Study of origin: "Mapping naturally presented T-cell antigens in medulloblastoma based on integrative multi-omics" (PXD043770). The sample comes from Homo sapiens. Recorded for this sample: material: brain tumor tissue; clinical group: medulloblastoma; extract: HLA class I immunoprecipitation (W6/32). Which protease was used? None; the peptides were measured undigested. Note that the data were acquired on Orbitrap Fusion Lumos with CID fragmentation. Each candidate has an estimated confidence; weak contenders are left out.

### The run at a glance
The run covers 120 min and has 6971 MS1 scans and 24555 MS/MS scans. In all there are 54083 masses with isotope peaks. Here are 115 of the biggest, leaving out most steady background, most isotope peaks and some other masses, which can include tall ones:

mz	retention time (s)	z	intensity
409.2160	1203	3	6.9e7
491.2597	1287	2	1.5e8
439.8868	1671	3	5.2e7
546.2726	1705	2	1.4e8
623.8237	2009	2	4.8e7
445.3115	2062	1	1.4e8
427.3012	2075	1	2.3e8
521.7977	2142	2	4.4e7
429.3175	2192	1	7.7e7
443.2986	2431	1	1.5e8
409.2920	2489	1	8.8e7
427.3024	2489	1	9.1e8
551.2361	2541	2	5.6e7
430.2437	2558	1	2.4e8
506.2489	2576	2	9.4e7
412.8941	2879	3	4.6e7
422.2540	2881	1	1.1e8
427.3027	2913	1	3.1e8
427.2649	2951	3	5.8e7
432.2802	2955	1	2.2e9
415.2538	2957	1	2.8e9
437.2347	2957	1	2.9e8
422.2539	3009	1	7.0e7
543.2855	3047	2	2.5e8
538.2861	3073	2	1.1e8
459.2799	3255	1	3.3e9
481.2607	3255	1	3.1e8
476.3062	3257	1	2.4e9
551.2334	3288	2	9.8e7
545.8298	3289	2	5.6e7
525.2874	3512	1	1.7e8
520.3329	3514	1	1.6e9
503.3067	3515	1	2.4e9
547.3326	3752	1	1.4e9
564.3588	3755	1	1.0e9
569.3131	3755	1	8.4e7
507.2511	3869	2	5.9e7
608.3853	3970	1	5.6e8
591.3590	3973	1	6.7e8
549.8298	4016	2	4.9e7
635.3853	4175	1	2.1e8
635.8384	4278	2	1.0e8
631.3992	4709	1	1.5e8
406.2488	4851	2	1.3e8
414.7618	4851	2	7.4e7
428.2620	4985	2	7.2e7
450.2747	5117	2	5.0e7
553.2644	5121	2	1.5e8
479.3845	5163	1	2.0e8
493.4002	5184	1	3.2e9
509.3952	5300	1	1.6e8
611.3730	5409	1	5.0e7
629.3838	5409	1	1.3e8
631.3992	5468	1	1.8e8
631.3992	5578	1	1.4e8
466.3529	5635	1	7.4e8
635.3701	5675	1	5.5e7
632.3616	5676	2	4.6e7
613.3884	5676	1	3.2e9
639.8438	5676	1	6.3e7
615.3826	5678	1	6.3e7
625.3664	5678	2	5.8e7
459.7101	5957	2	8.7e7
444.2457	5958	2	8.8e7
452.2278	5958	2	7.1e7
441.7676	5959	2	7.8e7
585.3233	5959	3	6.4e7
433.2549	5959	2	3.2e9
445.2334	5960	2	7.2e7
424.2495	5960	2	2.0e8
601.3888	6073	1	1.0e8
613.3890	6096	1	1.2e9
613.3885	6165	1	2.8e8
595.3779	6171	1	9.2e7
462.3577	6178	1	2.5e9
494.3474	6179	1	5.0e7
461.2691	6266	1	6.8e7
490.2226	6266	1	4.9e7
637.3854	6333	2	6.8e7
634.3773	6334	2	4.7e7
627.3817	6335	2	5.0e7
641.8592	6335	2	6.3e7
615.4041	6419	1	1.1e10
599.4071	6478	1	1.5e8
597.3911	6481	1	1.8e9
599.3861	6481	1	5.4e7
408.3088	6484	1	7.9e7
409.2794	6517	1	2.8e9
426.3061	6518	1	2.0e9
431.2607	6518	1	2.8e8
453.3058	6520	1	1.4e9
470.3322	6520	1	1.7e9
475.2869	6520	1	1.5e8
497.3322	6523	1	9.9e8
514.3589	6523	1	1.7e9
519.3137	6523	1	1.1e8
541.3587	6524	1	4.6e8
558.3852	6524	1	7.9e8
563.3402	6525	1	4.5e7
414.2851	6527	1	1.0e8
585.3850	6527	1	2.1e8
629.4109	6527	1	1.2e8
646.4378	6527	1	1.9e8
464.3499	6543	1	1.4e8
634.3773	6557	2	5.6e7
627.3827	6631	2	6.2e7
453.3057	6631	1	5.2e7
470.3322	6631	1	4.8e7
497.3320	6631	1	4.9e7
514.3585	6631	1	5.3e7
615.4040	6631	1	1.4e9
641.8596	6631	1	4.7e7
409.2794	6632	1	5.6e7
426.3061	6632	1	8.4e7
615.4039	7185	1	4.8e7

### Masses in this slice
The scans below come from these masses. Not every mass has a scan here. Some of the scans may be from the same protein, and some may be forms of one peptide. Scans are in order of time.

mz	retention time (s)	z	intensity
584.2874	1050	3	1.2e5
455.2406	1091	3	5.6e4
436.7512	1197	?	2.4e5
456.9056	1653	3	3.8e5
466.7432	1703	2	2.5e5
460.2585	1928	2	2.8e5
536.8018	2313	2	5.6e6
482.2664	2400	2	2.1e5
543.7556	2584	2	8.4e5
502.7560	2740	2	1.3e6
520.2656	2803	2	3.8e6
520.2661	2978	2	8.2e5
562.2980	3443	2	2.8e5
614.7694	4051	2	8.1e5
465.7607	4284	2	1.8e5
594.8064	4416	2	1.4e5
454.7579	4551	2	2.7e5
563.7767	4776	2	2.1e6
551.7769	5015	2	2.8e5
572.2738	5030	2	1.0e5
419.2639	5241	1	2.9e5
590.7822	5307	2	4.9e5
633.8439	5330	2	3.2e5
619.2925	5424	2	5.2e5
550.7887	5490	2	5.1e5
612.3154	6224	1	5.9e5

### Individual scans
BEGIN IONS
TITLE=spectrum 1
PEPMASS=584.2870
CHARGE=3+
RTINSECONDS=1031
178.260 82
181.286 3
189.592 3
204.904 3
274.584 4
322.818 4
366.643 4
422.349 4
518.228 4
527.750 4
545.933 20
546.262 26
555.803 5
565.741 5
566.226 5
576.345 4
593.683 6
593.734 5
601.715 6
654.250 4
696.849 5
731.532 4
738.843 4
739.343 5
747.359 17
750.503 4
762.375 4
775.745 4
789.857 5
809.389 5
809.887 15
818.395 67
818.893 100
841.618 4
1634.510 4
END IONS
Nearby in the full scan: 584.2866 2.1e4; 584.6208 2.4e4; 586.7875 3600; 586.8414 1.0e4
Top candidate: no reliable match

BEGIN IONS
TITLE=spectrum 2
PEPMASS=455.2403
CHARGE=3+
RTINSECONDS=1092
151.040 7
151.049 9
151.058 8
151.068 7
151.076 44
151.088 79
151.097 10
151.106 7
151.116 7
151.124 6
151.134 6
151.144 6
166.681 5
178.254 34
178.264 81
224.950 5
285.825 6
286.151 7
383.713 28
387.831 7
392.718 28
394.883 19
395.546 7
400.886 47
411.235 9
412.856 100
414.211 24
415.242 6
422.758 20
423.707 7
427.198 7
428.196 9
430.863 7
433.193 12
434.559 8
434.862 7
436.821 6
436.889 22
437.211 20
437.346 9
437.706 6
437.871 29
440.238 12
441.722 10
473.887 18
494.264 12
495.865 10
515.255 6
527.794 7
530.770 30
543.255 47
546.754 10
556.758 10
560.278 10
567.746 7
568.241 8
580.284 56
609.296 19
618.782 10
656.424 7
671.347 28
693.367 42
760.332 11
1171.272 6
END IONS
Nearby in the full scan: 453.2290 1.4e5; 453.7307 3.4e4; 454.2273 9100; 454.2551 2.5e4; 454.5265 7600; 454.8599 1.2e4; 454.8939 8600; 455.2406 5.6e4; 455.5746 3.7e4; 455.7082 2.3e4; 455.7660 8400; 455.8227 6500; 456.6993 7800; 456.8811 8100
Top candidate: REQEKLNRQY
Match confidence: 99%
Alternative assignments: none
Ions assigned:
* 286.151 = b_2
* 383.713 = b_6-H2O++
* 392.718 = b_6++
* 411.235 = y_6++
* 414.211 = b_3
* 515.255 = a_4
* 527.794 = b_8++
* 543.255 = b_4
* 580.284 = y_4
* 671.347 = b_5
* 693.367 = y_5

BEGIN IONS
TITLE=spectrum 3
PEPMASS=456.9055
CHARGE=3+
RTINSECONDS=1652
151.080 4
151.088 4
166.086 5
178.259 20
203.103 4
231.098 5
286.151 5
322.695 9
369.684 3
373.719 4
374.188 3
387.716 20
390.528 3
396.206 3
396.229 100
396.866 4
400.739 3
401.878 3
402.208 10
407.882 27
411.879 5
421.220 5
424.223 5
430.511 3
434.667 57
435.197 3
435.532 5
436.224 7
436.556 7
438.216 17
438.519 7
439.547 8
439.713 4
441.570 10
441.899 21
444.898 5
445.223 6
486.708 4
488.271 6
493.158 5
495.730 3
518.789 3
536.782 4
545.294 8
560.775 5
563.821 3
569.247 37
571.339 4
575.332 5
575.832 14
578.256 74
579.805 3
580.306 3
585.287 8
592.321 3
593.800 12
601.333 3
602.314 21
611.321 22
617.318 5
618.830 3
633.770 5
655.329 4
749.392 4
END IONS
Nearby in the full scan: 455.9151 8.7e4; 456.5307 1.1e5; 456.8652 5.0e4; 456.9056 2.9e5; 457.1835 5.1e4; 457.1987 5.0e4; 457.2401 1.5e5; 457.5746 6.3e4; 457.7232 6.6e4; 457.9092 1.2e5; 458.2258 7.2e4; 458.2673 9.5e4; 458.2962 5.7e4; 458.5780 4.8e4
Top candidate: REYELRKNNF
Match confidence: 99%
Alternative assignments: none
Ions assigned:
* 166.086 = y_1
* 286.151 = b_2
* 387.716 = y_6-NH3++
* 396.229 = y_6++
* 421.220 = a_3
* 424.223 = b_6++
* 488.271 = b_7++
* 536.782 = b_8-NH3++
* 545.294 = b_8++
* 578.256 = b_4
* 593.800 = b_9-NH3++
* 602.314 = b_9++

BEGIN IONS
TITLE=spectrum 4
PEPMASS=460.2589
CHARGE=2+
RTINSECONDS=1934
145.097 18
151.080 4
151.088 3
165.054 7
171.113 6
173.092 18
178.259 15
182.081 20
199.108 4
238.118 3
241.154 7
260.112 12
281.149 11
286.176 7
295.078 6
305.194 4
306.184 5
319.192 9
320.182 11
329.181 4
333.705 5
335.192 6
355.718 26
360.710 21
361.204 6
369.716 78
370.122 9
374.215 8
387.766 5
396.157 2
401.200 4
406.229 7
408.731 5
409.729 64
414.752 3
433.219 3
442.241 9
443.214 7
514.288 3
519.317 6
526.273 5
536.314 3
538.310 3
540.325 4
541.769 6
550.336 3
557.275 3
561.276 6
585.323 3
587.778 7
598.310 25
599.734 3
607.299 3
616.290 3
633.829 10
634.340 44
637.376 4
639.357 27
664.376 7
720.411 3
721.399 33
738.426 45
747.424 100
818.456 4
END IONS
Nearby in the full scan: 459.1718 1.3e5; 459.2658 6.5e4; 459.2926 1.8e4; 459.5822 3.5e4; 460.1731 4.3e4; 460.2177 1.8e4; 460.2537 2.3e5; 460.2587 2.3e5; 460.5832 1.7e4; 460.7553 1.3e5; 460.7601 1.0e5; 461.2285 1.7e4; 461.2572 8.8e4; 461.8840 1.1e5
Top candidate: TAIDIATSK
Match confidence: 99%
Alternative assignments: none
Ions assigned:
* 145.097 = a_2
* 173.092 = b_2
* 286.176 = b_3
* 335.192 = y_3
* 374.215 = y_7++
* 401.200 = b_4
* 406.229 = y_4
* 514.288 = b_5
* 519.317 = y_5
* 585.323 = b_6
* 634.340 = y_6
* 747.424 = y_7
* 818.456 = y_8

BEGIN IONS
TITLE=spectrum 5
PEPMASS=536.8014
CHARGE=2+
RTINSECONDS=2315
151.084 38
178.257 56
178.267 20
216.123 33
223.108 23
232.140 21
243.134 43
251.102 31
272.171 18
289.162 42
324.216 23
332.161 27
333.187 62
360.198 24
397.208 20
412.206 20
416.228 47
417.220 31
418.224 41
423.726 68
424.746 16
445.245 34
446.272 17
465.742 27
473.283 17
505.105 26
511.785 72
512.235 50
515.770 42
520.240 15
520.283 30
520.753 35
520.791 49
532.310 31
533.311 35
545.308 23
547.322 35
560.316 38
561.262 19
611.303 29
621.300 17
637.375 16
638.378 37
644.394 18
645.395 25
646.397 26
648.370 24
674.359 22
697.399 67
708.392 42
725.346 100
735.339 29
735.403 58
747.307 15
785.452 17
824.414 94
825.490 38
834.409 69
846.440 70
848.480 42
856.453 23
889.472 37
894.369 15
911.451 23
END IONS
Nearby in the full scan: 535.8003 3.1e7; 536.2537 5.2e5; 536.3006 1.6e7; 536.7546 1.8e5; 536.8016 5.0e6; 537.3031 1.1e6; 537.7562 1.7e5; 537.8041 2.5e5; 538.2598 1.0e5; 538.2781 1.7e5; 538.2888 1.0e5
Top candidate: MTVPVKQGGR
Match confidence: 90%
Alternative assignments: none
Ions assigned:
* 232.140 = y_2
* 289.162 = y_3
* 332.161 = b_3
* 417.220 = y_4
* 545.308 = y_5
* 638.378 = b_6-H2O
* 644.394 = y_6

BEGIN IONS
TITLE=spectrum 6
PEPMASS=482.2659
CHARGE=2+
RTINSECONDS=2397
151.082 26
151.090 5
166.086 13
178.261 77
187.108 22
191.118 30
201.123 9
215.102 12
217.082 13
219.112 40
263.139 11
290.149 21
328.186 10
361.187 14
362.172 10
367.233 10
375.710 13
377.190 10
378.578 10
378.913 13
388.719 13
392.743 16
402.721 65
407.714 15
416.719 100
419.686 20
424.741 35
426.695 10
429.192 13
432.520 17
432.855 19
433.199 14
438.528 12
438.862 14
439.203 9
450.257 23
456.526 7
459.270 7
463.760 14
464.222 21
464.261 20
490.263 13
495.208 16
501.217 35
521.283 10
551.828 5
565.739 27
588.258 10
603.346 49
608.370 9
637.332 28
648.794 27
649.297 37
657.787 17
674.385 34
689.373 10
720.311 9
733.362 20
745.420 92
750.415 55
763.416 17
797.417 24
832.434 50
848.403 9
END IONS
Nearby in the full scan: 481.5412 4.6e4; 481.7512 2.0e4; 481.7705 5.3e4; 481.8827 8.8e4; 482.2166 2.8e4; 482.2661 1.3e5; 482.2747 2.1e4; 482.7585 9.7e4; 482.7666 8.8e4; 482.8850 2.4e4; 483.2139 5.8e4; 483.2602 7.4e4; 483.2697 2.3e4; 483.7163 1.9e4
Top candidate: FAAASREVL
Match confidence: 99%
Alternative assignments: none
Ions assigned:
* 191.118 = a_2
* 219.112 = b_2
* 290.149 = b_3
* 361.187 = b_4
* 407.714 = b_8-H2O++
* 416.719 = b_8++
* 603.346 = y_5
* 674.385 = y_6
* 733.362 = b_7
* 745.420 = y_7
* 832.434 = b_8

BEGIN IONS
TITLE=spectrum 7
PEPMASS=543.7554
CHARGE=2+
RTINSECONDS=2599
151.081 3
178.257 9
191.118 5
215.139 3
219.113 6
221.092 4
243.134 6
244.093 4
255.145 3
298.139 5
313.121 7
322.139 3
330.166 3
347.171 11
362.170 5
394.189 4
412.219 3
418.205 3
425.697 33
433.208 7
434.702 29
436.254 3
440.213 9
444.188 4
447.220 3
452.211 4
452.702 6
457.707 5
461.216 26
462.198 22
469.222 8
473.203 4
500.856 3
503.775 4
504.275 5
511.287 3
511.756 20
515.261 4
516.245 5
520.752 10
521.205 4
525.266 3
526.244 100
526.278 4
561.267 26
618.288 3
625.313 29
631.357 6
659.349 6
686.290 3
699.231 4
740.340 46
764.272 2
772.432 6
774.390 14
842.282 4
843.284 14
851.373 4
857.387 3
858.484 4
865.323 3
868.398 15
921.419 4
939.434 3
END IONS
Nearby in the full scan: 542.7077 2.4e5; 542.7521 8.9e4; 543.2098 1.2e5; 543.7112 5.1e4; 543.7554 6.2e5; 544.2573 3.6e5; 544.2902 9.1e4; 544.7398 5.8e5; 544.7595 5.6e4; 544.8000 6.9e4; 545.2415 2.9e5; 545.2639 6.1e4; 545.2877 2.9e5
Top candidate: FAQDVGRM(+15.99)F
Match confidence: 99%
Alternative assignments: none
Ions assigned:
* 191.118 = a_2
* 219.113 = b_2
* 244.093 = internal QD
* 313.121 = y_2
* 347.171 = b_3
* 425.697 = y_7-H2O++
* 434.702 = y_7++
* 444.188 = b_4-H2O
* 452.211 = b_8-H2O++
* 452.702 = b_8-NH3++
* 461.216 = b_8++
* 462.198 = b_4
* 469.222 = y_3
* 511.756 = precursor-CH4SO++
* 526.244 = y_4
* 561.267 = b_5
* 618.288 = b_6
* 625.313 = y_5
* 740.340 = y_6
* 774.390 = b_7
* 851.373 = y_7-NH3
* 868.398 = y_7
* 921.419 = b_8
* 939.434 = y_8

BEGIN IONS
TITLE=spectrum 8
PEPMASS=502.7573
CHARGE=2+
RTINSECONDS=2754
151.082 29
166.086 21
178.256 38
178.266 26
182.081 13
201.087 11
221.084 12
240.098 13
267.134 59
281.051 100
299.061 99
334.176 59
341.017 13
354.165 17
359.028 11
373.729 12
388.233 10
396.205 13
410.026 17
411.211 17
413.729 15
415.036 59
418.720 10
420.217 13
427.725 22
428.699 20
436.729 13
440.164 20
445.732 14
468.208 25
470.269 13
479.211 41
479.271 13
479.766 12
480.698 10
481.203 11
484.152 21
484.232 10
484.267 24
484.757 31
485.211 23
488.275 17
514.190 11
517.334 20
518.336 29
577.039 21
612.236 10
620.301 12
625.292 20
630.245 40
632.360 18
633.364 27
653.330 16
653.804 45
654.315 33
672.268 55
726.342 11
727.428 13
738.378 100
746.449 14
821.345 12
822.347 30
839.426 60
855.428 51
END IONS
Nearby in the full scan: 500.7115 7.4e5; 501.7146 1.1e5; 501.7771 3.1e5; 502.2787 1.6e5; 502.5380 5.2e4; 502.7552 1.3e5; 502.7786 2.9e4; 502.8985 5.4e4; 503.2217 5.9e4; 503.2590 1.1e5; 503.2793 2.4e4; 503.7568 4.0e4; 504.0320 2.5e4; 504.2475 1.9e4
Top candidate: SVFSGFLTF
Match confidence: 75%
Alternative assignments: none
Ions assigned:
* 166.086 = y_1
* 267.134 = y_2
* 334.176 = b_3
* 625.292 = b_6
* 653.330 = y_6-H2O
* 738.378 = b_7
* 839.426 = b_8

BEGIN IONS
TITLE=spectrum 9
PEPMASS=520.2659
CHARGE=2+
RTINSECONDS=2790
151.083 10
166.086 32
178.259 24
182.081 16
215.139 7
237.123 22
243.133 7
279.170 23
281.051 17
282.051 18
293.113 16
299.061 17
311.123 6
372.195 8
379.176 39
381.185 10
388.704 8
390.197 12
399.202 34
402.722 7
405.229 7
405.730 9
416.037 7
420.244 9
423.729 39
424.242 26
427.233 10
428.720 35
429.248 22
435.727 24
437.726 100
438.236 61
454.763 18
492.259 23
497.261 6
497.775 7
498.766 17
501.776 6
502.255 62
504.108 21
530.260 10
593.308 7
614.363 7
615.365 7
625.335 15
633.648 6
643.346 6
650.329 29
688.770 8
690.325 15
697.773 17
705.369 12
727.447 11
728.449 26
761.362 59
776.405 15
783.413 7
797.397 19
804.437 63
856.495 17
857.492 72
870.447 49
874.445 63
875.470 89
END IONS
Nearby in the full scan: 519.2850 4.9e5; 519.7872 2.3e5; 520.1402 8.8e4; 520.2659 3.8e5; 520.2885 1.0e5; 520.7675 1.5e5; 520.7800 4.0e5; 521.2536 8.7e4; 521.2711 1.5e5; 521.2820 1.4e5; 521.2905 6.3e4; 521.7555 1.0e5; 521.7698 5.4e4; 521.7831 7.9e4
Top candidate: EIFGTIGM(+15.99)R
Match confidence: 90%
Alternative assignments: GETM(+15.99)RVAIF (5%)
More than one sequence is compatible with the scan.
Ions assigned for the leading candidate:
* 215.139 = a_2
* 243.133 = b_2
* 372.195 = b_3-H2O
* 379.176 = y_3
* 399.202 = y_7++
* 492.259 = y_4
* 530.260 = b_5-H2O
* 593.308 = y_5
* 643.346 = b_6-H2O
* 650.329 = y_6
* 797.397 = y_7

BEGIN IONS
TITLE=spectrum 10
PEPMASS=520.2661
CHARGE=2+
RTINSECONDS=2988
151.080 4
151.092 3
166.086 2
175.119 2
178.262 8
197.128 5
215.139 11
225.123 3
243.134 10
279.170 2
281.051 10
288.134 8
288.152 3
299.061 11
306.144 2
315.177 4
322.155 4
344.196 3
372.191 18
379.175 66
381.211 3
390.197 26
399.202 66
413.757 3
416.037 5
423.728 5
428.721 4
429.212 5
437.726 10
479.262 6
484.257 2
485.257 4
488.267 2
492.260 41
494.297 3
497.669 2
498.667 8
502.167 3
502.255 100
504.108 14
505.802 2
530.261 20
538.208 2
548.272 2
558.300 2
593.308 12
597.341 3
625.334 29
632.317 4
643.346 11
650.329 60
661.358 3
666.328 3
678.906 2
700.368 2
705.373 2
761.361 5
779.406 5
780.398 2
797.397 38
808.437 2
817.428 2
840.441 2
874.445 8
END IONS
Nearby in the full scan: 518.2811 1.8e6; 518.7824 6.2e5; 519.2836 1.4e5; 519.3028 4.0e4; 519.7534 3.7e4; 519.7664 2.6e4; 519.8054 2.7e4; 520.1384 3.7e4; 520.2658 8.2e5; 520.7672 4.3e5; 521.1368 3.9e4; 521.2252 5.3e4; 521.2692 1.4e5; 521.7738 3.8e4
Same precursor as scan 9, but 3 min later. The peaks in common include scan 9's b_2, y_3, y_4, y_5, y_6, y_7 and y_7++.
Top candidate: EIFGTIGM(+15.99)R
Match confidence: 99%
Alternative assignments: none
Ions assigned:
* 175.119 = y_1
* 215.139 = a_2
* 225.123 = b_2-H2O
* 243.134 = b_2
* 288.134 = internal FGT-H2O
* 288.152 = y_5-H2O++
* 306.144 = internal FGT
* 315.177 = y_3-CH4SO
* 322.155 = y_2
* 372.191 = b_3-H2O
* 379.175 = y_3
* 399.202 = y_7++
* 429.212 = b_4-H2O
* 488.267 = precursor-CH4SO++
* 492.260 = y_4
* 530.261 = b_5-H2O
* 548.272 = b_5
* 593.308 = y_5
* 632.317 = y_6-H2O
* 643.346 = b_6-H2O
* 650.329 = y_6
* 661.358 = b_6
* 700.368 = b_7-H2O
* 797.397 = y_7

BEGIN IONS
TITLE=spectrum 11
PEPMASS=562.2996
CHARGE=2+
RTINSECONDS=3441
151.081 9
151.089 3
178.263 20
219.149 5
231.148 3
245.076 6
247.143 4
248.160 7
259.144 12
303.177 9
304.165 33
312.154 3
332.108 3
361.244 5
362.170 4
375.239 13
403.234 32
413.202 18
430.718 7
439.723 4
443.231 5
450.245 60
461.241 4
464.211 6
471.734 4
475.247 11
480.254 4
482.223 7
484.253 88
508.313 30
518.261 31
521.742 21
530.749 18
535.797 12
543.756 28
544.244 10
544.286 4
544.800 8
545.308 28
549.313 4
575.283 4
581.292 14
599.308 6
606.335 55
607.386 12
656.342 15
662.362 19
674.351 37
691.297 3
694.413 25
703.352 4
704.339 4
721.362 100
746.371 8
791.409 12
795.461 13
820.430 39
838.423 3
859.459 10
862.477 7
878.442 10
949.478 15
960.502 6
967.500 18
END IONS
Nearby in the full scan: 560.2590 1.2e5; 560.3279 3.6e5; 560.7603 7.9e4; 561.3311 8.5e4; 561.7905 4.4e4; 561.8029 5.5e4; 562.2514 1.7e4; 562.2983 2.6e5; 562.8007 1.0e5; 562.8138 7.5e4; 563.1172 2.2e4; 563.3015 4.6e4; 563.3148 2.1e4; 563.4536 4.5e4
Top candidate: GVFVDGVFQR
Match confidence: 99%
Alternative assignments: none
Ions assigned:
* 219.149 = internal VF-CO
* 247.143 = internal VF
* 303.177 = y_2
* 304.165 = b_3
* 362.170 = internal FVD
* 375.239 = a_4
* 403.234 = b_4
* 450.245 = y_3
* 461.241 = internal VFVD
* 475.247 = y_8-H2O++
* 484.253 = y_8++
* 518.261 = b_5
* 549.313 = y_4
* 575.283 = b_6
* 606.335 = y_5
* 656.342 = b_7-H2O
* 674.351 = b_7
* 703.352 = y_6-H2O
* 704.339 = y_6-NH3
* 721.362 = y_6
* 820.430 = y_7
* 949.478 = b_9
* 967.500 = y_8
Probable co-eluting peptide: ESITSVFITK, charge 2, m/z 562.81; its peaks: y_2 248.160, y_3 361.244, y_4 508.313, y_6 694.413, y_7 795.461

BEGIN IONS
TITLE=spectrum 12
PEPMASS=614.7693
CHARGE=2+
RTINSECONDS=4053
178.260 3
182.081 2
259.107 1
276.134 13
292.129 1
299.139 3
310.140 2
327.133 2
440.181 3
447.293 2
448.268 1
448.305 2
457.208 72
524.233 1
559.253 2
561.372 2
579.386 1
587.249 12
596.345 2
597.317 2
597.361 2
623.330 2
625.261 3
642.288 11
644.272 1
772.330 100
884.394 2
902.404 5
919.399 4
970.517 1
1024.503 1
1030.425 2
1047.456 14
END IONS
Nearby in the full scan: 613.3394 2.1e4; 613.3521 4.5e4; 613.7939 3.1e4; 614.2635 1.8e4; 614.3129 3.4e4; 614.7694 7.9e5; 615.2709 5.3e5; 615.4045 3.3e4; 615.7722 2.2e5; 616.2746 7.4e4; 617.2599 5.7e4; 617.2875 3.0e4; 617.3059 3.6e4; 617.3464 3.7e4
Top candidate: YYPYGQFQY
Match confidence: 99%
Alternative assignments: none
Ions assigned:
* 182.081 = y_1
* 276.134 = internal QF
* 292.129 = y_2-H2O
* 299.139 = a_2
* 310.140 = y_2
* 327.133 = b_2
* 440.181 = y_3-NH3
* 457.208 = y_3
* 559.253 = a_4
* 587.249 = b_4
* 625.261 = y_5-NH3
* 642.288 = y_5
* 644.272 = b_5
* 772.330 = b_6
* 902.404 = y_7
* 919.399 = b_7
* 1030.425 = b_8-NH3
* 1047.456 = b_8

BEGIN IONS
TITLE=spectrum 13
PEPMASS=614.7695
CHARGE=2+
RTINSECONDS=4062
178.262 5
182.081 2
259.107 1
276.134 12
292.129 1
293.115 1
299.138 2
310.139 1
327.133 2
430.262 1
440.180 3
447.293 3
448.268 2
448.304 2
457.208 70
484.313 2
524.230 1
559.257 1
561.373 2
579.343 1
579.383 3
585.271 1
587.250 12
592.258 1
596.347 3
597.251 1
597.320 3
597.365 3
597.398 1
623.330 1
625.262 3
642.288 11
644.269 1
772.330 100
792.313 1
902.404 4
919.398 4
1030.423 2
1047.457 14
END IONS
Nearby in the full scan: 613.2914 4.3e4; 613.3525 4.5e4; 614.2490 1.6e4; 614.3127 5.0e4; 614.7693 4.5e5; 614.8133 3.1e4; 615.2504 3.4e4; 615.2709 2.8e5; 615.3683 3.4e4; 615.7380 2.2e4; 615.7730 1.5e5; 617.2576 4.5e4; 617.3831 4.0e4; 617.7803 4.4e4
Same precursor as scan 12 and at about the same time. The peaks in common include scan 12's b_6, b_7, b_8, y_1, y_2, y_3, y_5 and y_7.
Top candidate: YYPYGQFQY
Match confidence: 99%
Alternative assignments: none
Ions assigned:
* 182.081 = y_1
* 276.134 = internal QF
* 292.129 = y_2-H2O
* 293.115 = y_2-NH3
* 299.138 = a_2
* 310.139 = y_2
* 327.133 = b_2
* 440.180 = y_3-NH3
* 457.208 = y_3
* 559.257 = a_4
* 585.271 = y_4
* 587.250 = b_4
* 625.262 = y_5-NH3
* 642.288 = y_5
* 644.269 = b_5
* 772.330 = b_6
* 902.404 = y_7
* 919.398 = b_7
* 1030.423 = b_8-NH3
* 1047.457 = b_8

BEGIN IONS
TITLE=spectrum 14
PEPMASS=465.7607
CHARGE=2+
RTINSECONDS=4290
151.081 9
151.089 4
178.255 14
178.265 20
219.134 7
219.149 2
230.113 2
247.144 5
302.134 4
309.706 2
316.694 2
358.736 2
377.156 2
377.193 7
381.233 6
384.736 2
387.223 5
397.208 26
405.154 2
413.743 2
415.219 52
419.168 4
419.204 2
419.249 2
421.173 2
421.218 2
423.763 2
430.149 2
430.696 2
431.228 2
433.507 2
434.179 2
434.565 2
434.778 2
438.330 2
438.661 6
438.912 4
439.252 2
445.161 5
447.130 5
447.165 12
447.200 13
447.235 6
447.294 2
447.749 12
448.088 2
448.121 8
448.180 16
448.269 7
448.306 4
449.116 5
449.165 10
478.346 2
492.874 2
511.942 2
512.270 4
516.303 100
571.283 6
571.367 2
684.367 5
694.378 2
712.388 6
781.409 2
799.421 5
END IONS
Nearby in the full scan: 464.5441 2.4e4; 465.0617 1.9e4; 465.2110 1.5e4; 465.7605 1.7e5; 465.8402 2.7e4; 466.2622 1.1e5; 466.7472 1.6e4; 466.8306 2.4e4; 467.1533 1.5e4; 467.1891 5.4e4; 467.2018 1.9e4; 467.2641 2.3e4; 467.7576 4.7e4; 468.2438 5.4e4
Top candidate: AETLPSLSI
Match confidence: 98%
Alternative assignments: none
Ions assigned:
* 219.134 = y_2
* 302.134 = b_3
* 387.223 = a_4
* 397.208 = b_4-H2O
* 415.219 = b_4
* 419.249 = y_4
* 512.270 = b_5
* 516.303 = y_5
* 694.378 = b_7-H2O
* 712.388 = b_7
* 781.409 = b_8-H2O
* 799.421 = b_8

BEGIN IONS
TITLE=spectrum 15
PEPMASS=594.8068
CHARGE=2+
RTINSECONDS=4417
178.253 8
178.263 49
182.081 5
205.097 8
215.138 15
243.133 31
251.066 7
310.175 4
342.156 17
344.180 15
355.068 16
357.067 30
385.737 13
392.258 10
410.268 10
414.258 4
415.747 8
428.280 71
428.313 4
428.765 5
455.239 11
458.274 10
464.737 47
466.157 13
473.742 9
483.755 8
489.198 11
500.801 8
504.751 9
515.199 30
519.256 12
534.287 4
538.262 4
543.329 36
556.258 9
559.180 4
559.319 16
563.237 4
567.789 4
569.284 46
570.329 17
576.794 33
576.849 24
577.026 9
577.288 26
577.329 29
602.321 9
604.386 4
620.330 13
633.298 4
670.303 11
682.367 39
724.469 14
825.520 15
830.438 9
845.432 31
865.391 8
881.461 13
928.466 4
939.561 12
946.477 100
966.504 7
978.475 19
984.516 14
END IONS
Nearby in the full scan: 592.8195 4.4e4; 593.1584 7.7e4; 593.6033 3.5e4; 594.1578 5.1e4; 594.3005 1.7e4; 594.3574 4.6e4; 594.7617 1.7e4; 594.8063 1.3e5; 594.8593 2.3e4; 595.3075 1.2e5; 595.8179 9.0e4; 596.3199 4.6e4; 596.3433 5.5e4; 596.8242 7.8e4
Top candidate: LETYLNLHW
Match confidence: 99%
Alternative assignments: none
Ions assigned:
* 205.097 = y_1
* 215.138 = a_2
* 243.133 = b_2
* 342.156 = y_2
* 344.180 = b_3
* 455.239 = y_3
* 464.737 = y_7-H2O++
* 473.742 = y_7++
* 483.755 = b_8-H2O++
* 538.262 = y_8++
* 569.284 = y_4
* 602.321 = b_5-H2O
* 620.330 = b_5
* 682.367 = y_5
* 830.438 = b_7-NH3
* 845.432 = y_6
* 928.466 = y_7-H2O
* 946.477 = y_7
* 966.504 = b_8-H2O
* 984.516 = b_8

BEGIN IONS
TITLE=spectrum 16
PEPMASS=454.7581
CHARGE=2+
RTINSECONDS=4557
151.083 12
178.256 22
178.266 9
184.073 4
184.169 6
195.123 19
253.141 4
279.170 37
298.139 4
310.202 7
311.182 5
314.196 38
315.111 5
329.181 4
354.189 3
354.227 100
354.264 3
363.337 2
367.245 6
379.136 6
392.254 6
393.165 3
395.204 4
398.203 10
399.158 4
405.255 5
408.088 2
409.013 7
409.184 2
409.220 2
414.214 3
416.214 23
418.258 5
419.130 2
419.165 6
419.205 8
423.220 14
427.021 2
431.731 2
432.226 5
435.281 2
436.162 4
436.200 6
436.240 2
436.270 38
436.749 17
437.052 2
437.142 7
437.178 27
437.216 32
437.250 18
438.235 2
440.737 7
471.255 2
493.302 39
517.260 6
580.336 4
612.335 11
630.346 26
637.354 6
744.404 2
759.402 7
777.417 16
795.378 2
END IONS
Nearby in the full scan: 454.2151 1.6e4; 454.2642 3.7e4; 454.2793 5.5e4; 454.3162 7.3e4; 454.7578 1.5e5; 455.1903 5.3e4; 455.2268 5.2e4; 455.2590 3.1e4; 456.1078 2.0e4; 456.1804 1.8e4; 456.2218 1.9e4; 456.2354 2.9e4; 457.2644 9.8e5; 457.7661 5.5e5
Top candidate: ASIGSTIFL
Match confidence: 99%
Alternative assignments: none
Ions assigned:
* 279.170 = y_2
* 329.181 = b_4
* 392.254 = y_3
* 398.203 = b_5-H2O
* 416.214 = b_5
* 493.302 = y_4
* 517.260 = b_6
* 580.336 = y_5
* 612.335 = b_7-H2O
* 630.346 = b_7
* 637.354 = y_6
* 759.402 = b_8-H2O
* 777.417 = b_8

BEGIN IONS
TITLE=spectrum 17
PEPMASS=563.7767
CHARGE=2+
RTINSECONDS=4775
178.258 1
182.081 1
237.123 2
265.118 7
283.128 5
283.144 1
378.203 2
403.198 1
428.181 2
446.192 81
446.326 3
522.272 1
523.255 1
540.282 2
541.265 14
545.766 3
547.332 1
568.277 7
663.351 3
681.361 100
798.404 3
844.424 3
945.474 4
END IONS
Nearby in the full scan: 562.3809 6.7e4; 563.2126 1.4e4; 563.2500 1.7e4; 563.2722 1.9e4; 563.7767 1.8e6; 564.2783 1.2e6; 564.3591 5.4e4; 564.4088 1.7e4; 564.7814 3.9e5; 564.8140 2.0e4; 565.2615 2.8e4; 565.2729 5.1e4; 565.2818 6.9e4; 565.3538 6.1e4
Top candidate: YFSGLIYTY
Match confidence: 99%
Alternative assignments: none
Ions assigned:
* 182.081 = y_1
* 265.118 = y_2-H2O
* 283.128 = y_2
* 283.144 = a_2
* 378.203 = internal IYT
* 428.181 = y_3-H2O
* 446.192 = y_3
* 540.282 = a_5
* 541.265 = y_4-H2O
* 568.277 = b_5
* 663.351 = b_6-H2O
* 681.361 = b_6
* 798.404 = y_7-H2O
* 844.424 = b_7
* 945.474 = b_8

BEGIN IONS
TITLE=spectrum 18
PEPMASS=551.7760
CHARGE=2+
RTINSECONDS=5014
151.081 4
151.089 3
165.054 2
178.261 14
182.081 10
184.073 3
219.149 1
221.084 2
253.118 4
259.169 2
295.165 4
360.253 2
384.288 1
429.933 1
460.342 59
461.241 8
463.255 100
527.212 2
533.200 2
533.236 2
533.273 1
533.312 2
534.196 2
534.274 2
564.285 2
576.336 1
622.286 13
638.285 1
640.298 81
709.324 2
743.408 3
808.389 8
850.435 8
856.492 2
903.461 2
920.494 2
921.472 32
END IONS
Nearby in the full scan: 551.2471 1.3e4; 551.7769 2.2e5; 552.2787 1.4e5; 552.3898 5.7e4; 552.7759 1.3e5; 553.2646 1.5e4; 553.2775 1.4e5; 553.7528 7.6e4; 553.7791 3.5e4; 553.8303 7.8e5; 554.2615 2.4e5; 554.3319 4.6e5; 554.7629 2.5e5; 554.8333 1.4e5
Top candidate: FTYDLPLAY
Match confidence: 99%
Alternative assignments: none
Ions assigned:
* 182.081 = y_1
* 253.118 = y_2
* 463.255 = y_4
* 527.212 = b_4
* 576.336 = y_5
* 622.286 = b_5-H2O
* 640.298 = b_5
* 850.435 = b_7
* 903.461 = b_8-H2O
* 921.472 = b_8

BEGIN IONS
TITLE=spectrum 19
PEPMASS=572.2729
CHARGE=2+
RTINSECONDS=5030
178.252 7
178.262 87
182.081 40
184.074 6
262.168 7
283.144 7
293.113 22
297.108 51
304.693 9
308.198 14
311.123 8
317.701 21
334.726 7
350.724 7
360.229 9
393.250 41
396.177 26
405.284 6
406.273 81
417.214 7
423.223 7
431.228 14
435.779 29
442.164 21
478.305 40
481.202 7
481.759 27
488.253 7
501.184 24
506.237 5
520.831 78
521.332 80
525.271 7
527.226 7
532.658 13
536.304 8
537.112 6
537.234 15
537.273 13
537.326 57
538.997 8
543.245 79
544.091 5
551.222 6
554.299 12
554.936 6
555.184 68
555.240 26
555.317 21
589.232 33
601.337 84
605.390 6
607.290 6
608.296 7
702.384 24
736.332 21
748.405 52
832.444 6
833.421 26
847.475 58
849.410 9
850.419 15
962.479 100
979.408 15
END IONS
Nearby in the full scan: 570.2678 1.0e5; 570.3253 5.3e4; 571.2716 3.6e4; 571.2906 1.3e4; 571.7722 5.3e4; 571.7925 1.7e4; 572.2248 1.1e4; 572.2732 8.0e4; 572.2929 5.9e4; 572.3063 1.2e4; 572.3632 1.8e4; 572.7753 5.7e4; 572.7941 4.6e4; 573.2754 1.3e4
Top candidate: QIVDVFMEY
Match confidence: 99%
Alternative assignments: none
Ions assigned:
* 182.081 = y_1
* 293.113 = y_2-H2O
* 311.123 = y_2
* 442.164 = y_3
* 555.317 = b_5
* 589.232 = y_4
* 702.384 = b_6
* 833.421 = b_7

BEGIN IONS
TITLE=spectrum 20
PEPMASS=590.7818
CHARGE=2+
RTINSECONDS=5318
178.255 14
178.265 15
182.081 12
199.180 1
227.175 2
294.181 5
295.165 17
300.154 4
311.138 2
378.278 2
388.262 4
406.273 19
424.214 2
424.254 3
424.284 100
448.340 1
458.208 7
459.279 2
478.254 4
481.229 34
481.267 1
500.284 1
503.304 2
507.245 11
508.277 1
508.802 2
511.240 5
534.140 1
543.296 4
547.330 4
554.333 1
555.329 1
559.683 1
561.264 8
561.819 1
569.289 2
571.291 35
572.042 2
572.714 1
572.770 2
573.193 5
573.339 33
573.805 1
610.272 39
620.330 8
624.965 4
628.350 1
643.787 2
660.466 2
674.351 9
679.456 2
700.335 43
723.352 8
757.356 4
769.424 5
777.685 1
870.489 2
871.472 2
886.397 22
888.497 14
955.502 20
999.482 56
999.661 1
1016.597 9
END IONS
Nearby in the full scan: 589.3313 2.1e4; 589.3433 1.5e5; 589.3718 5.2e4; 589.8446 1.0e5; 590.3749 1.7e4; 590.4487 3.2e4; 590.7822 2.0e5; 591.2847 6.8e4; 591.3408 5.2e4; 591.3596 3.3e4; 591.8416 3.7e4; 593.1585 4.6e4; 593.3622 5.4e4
Top candidate: YFFIEGELY
Match confidence: 99%
Alternative assignments: none
Ions assigned:
* 182.081 = y_1
* 295.165 = y_2
* 300.154 = internal IEG
* 311.138 = b_2
* 458.208 = b_3
* 481.229 = y_4
* 543.296 = a_4
* 571.291 = b_4
* 610.272 = y_5
* 700.335 = b_5
* 723.352 = y_6
* 757.356 = b_6
* 886.397 = b_7
* 999.482 = b_8

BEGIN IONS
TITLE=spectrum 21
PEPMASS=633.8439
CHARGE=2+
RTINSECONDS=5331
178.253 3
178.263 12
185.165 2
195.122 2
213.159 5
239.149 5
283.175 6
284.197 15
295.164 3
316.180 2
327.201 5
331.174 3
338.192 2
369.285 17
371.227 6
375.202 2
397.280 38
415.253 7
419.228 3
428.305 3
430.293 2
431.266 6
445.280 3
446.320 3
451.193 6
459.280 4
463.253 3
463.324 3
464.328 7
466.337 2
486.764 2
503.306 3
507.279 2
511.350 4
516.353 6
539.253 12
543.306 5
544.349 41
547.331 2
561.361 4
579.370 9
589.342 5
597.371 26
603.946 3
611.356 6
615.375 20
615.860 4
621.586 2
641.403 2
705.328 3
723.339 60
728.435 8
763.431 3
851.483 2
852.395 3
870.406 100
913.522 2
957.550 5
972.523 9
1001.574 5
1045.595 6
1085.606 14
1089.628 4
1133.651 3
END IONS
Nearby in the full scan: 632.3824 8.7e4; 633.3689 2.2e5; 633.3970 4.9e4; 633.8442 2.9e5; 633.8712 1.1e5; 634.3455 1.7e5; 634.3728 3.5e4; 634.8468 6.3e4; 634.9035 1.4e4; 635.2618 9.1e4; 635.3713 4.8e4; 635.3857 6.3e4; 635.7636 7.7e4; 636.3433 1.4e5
Top candidate: IVAIFPSPM(+15.99)LY
Match confidence: 99%
Alternative assignments: none
Ions assigned:
* 185.165 = a_2
* 213.159 = b_2
* 284.197 = b_3
* 295.164 = y_2
* 369.285 = a_4
* 397.280 = b_4
* 431.266 = internal VAIF
* 516.353 = a_5
* 539.253 = y_4
* 544.349 = b_5
* 641.403 = b_6
* 705.328 = y_6-H2O
* 723.339 = y_6
* 728.435 = b_7
* 852.395 = y_7-H2O
* 870.406 = y_7
* 972.523 = b_9
* 1085.606 = b_10

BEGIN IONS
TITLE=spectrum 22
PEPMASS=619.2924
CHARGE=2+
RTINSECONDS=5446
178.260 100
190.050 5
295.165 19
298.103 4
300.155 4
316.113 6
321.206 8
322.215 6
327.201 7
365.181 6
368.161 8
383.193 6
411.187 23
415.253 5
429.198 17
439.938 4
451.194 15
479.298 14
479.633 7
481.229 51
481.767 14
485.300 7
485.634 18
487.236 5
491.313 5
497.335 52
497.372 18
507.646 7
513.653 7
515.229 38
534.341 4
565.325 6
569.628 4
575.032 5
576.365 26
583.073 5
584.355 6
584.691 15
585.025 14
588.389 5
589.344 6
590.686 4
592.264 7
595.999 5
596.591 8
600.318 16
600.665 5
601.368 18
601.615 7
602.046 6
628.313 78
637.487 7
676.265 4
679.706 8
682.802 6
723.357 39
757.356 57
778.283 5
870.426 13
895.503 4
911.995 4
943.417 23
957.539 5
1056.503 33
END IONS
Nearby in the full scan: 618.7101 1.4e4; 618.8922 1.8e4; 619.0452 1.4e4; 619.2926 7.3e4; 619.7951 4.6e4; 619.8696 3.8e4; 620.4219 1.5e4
Against scan 20, the neutral mass is about 57.02 Da heavier. The peaks in common include that scan's y_2, y_4 and y_6. Shifted by that mass: scan 20's b_2 to 368.161 (b_3 here), b_3 to 515.229 (b_4 here), b_4 to 628.313 (b_5 here), b_5 to 757.356 (b_6 here), b_7 to 943.417 (b_8 here).
Top candidate: GYFFIEGELY
Match confidence: 99%
Alternative assignments: none
Ions assigned:
* 295.165 = y_2
* 298.103 = internal EGE-H2O
* 300.155 = internal IEG
* 316.113 = internal EGE
* 368.161 = b_3
* 429.198 = internal IEGE
* 481.229 = y_4
* 487.236 = a_4
* 515.229 = b_4
* 592.264 = y_5-H2O
* 600.318 = a_5
* 628.313 = b_5
* 723.357 = y_6
* 757.356 = b_6
* 870.426 = y_7
* 943.417 = b_8
* 1056.503 = b_9

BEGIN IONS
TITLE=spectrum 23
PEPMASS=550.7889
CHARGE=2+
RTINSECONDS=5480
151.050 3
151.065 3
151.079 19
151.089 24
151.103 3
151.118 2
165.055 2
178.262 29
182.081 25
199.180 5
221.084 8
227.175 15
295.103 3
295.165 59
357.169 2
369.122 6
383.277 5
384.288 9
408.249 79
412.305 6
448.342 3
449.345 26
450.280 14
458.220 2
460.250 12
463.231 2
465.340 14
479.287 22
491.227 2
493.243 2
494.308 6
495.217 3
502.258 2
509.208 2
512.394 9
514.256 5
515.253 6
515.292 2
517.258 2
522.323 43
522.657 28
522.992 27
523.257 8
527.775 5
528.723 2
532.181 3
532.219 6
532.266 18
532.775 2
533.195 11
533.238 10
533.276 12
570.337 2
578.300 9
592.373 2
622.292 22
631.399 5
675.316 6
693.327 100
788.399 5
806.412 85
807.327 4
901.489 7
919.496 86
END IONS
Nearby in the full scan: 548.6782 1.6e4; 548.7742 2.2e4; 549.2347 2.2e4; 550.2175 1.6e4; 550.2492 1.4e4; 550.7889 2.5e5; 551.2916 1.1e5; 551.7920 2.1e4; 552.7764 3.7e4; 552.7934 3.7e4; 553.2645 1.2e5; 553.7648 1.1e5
Top candidate: MFTELAILY
Match confidence: 99%
Alternative assignments: none
Ions assigned:
* 182.081 = y_1
* 199.180 = internal IL-CO
* 227.175 = internal IL
* 295.165 = y_2
* 408.249 = y_3
* 479.287 = y_4
* 509.208 = b_4
* 592.373 = y_5
* 622.292 = b_5
* 675.316 = b_6-H2O
* 693.327 = b_6
* 788.399 = b_7-H2O
* 806.412 = b_7
* 901.489 = b_8-H2O
* 919.496 = b_8

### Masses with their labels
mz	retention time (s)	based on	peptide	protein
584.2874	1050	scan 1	unlabelled	-
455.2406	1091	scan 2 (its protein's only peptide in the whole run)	REQEKLNRQY	B3GNT2 (rests on one peptide)
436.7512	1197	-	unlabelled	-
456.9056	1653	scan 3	REYELRKNNF	RPL11
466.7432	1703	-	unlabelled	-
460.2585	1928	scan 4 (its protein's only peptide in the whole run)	TAIDIATSK	HSPA12A (rests on one peptide)
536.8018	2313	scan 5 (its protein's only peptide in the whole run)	MTVPVKQGGR	DPP10 (rests on one peptide)
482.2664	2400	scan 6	FAAASREVL	REX1BD
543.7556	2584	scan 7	FAQDVGRM(+15.99)F	TRIM28
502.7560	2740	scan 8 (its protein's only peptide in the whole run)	SVFSGFLTF (uncertain)	ATP8B4, if the peptide is right (rests on one peptide)
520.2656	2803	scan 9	EIFGTIGM(+15.99)R	PRMT1
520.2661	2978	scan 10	EIFGTIGM(+15.99)R	PRMT1
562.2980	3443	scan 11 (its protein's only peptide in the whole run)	GVFVDGVFQR	FOXK2 (rests on one peptide)
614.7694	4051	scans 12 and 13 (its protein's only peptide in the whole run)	YYPYGQFQY	IRX1 (rests on one peptide)
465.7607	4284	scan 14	AETLPSLSI	PAPSS2
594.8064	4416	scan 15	LETYLNLHW	PON2
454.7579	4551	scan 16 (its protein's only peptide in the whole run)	ASIGSTIFL	SFT2D2 (rests on one peptide)
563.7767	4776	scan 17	YFSGLIYTY	MYH11
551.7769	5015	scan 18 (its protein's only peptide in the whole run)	FTYDLPLAY	TMC7 (rests on one peptide)
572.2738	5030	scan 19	QIVDVFMEY	CLTC
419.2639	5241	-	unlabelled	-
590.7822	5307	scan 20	YFFIEGELY	PDLIM3
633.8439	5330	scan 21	IVAIFPSPM(+15.99)LY	PAPSS2
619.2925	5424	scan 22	GYFFIEGELY	PDLIM3
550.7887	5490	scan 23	MFTELAILY	CLTC (or a close relative)
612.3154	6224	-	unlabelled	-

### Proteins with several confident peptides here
- Scans 14 and 21: 2 peptides of Bifunctional 3'-phosphoadenosine 5'-phosphosulfate synthase 2 (PAPSS2, O95340). These scans cover residues 241-249 and 477-487 of its 614 residues.
- Scans 19 and 23: 2 peptides of Clathrin heavy chain 1 (CLTC, Q00610). These scans cover residues 548-556 and 1316-1324 of its 1675 residues. 1 of the peptides could also come from a close relative.
- Scans 20 and 22: 2 peptides of PDZ and LIM domain protein 3 (PDLIM3, Q53GG5). These scans cover residues 331-340 of its 364 residues.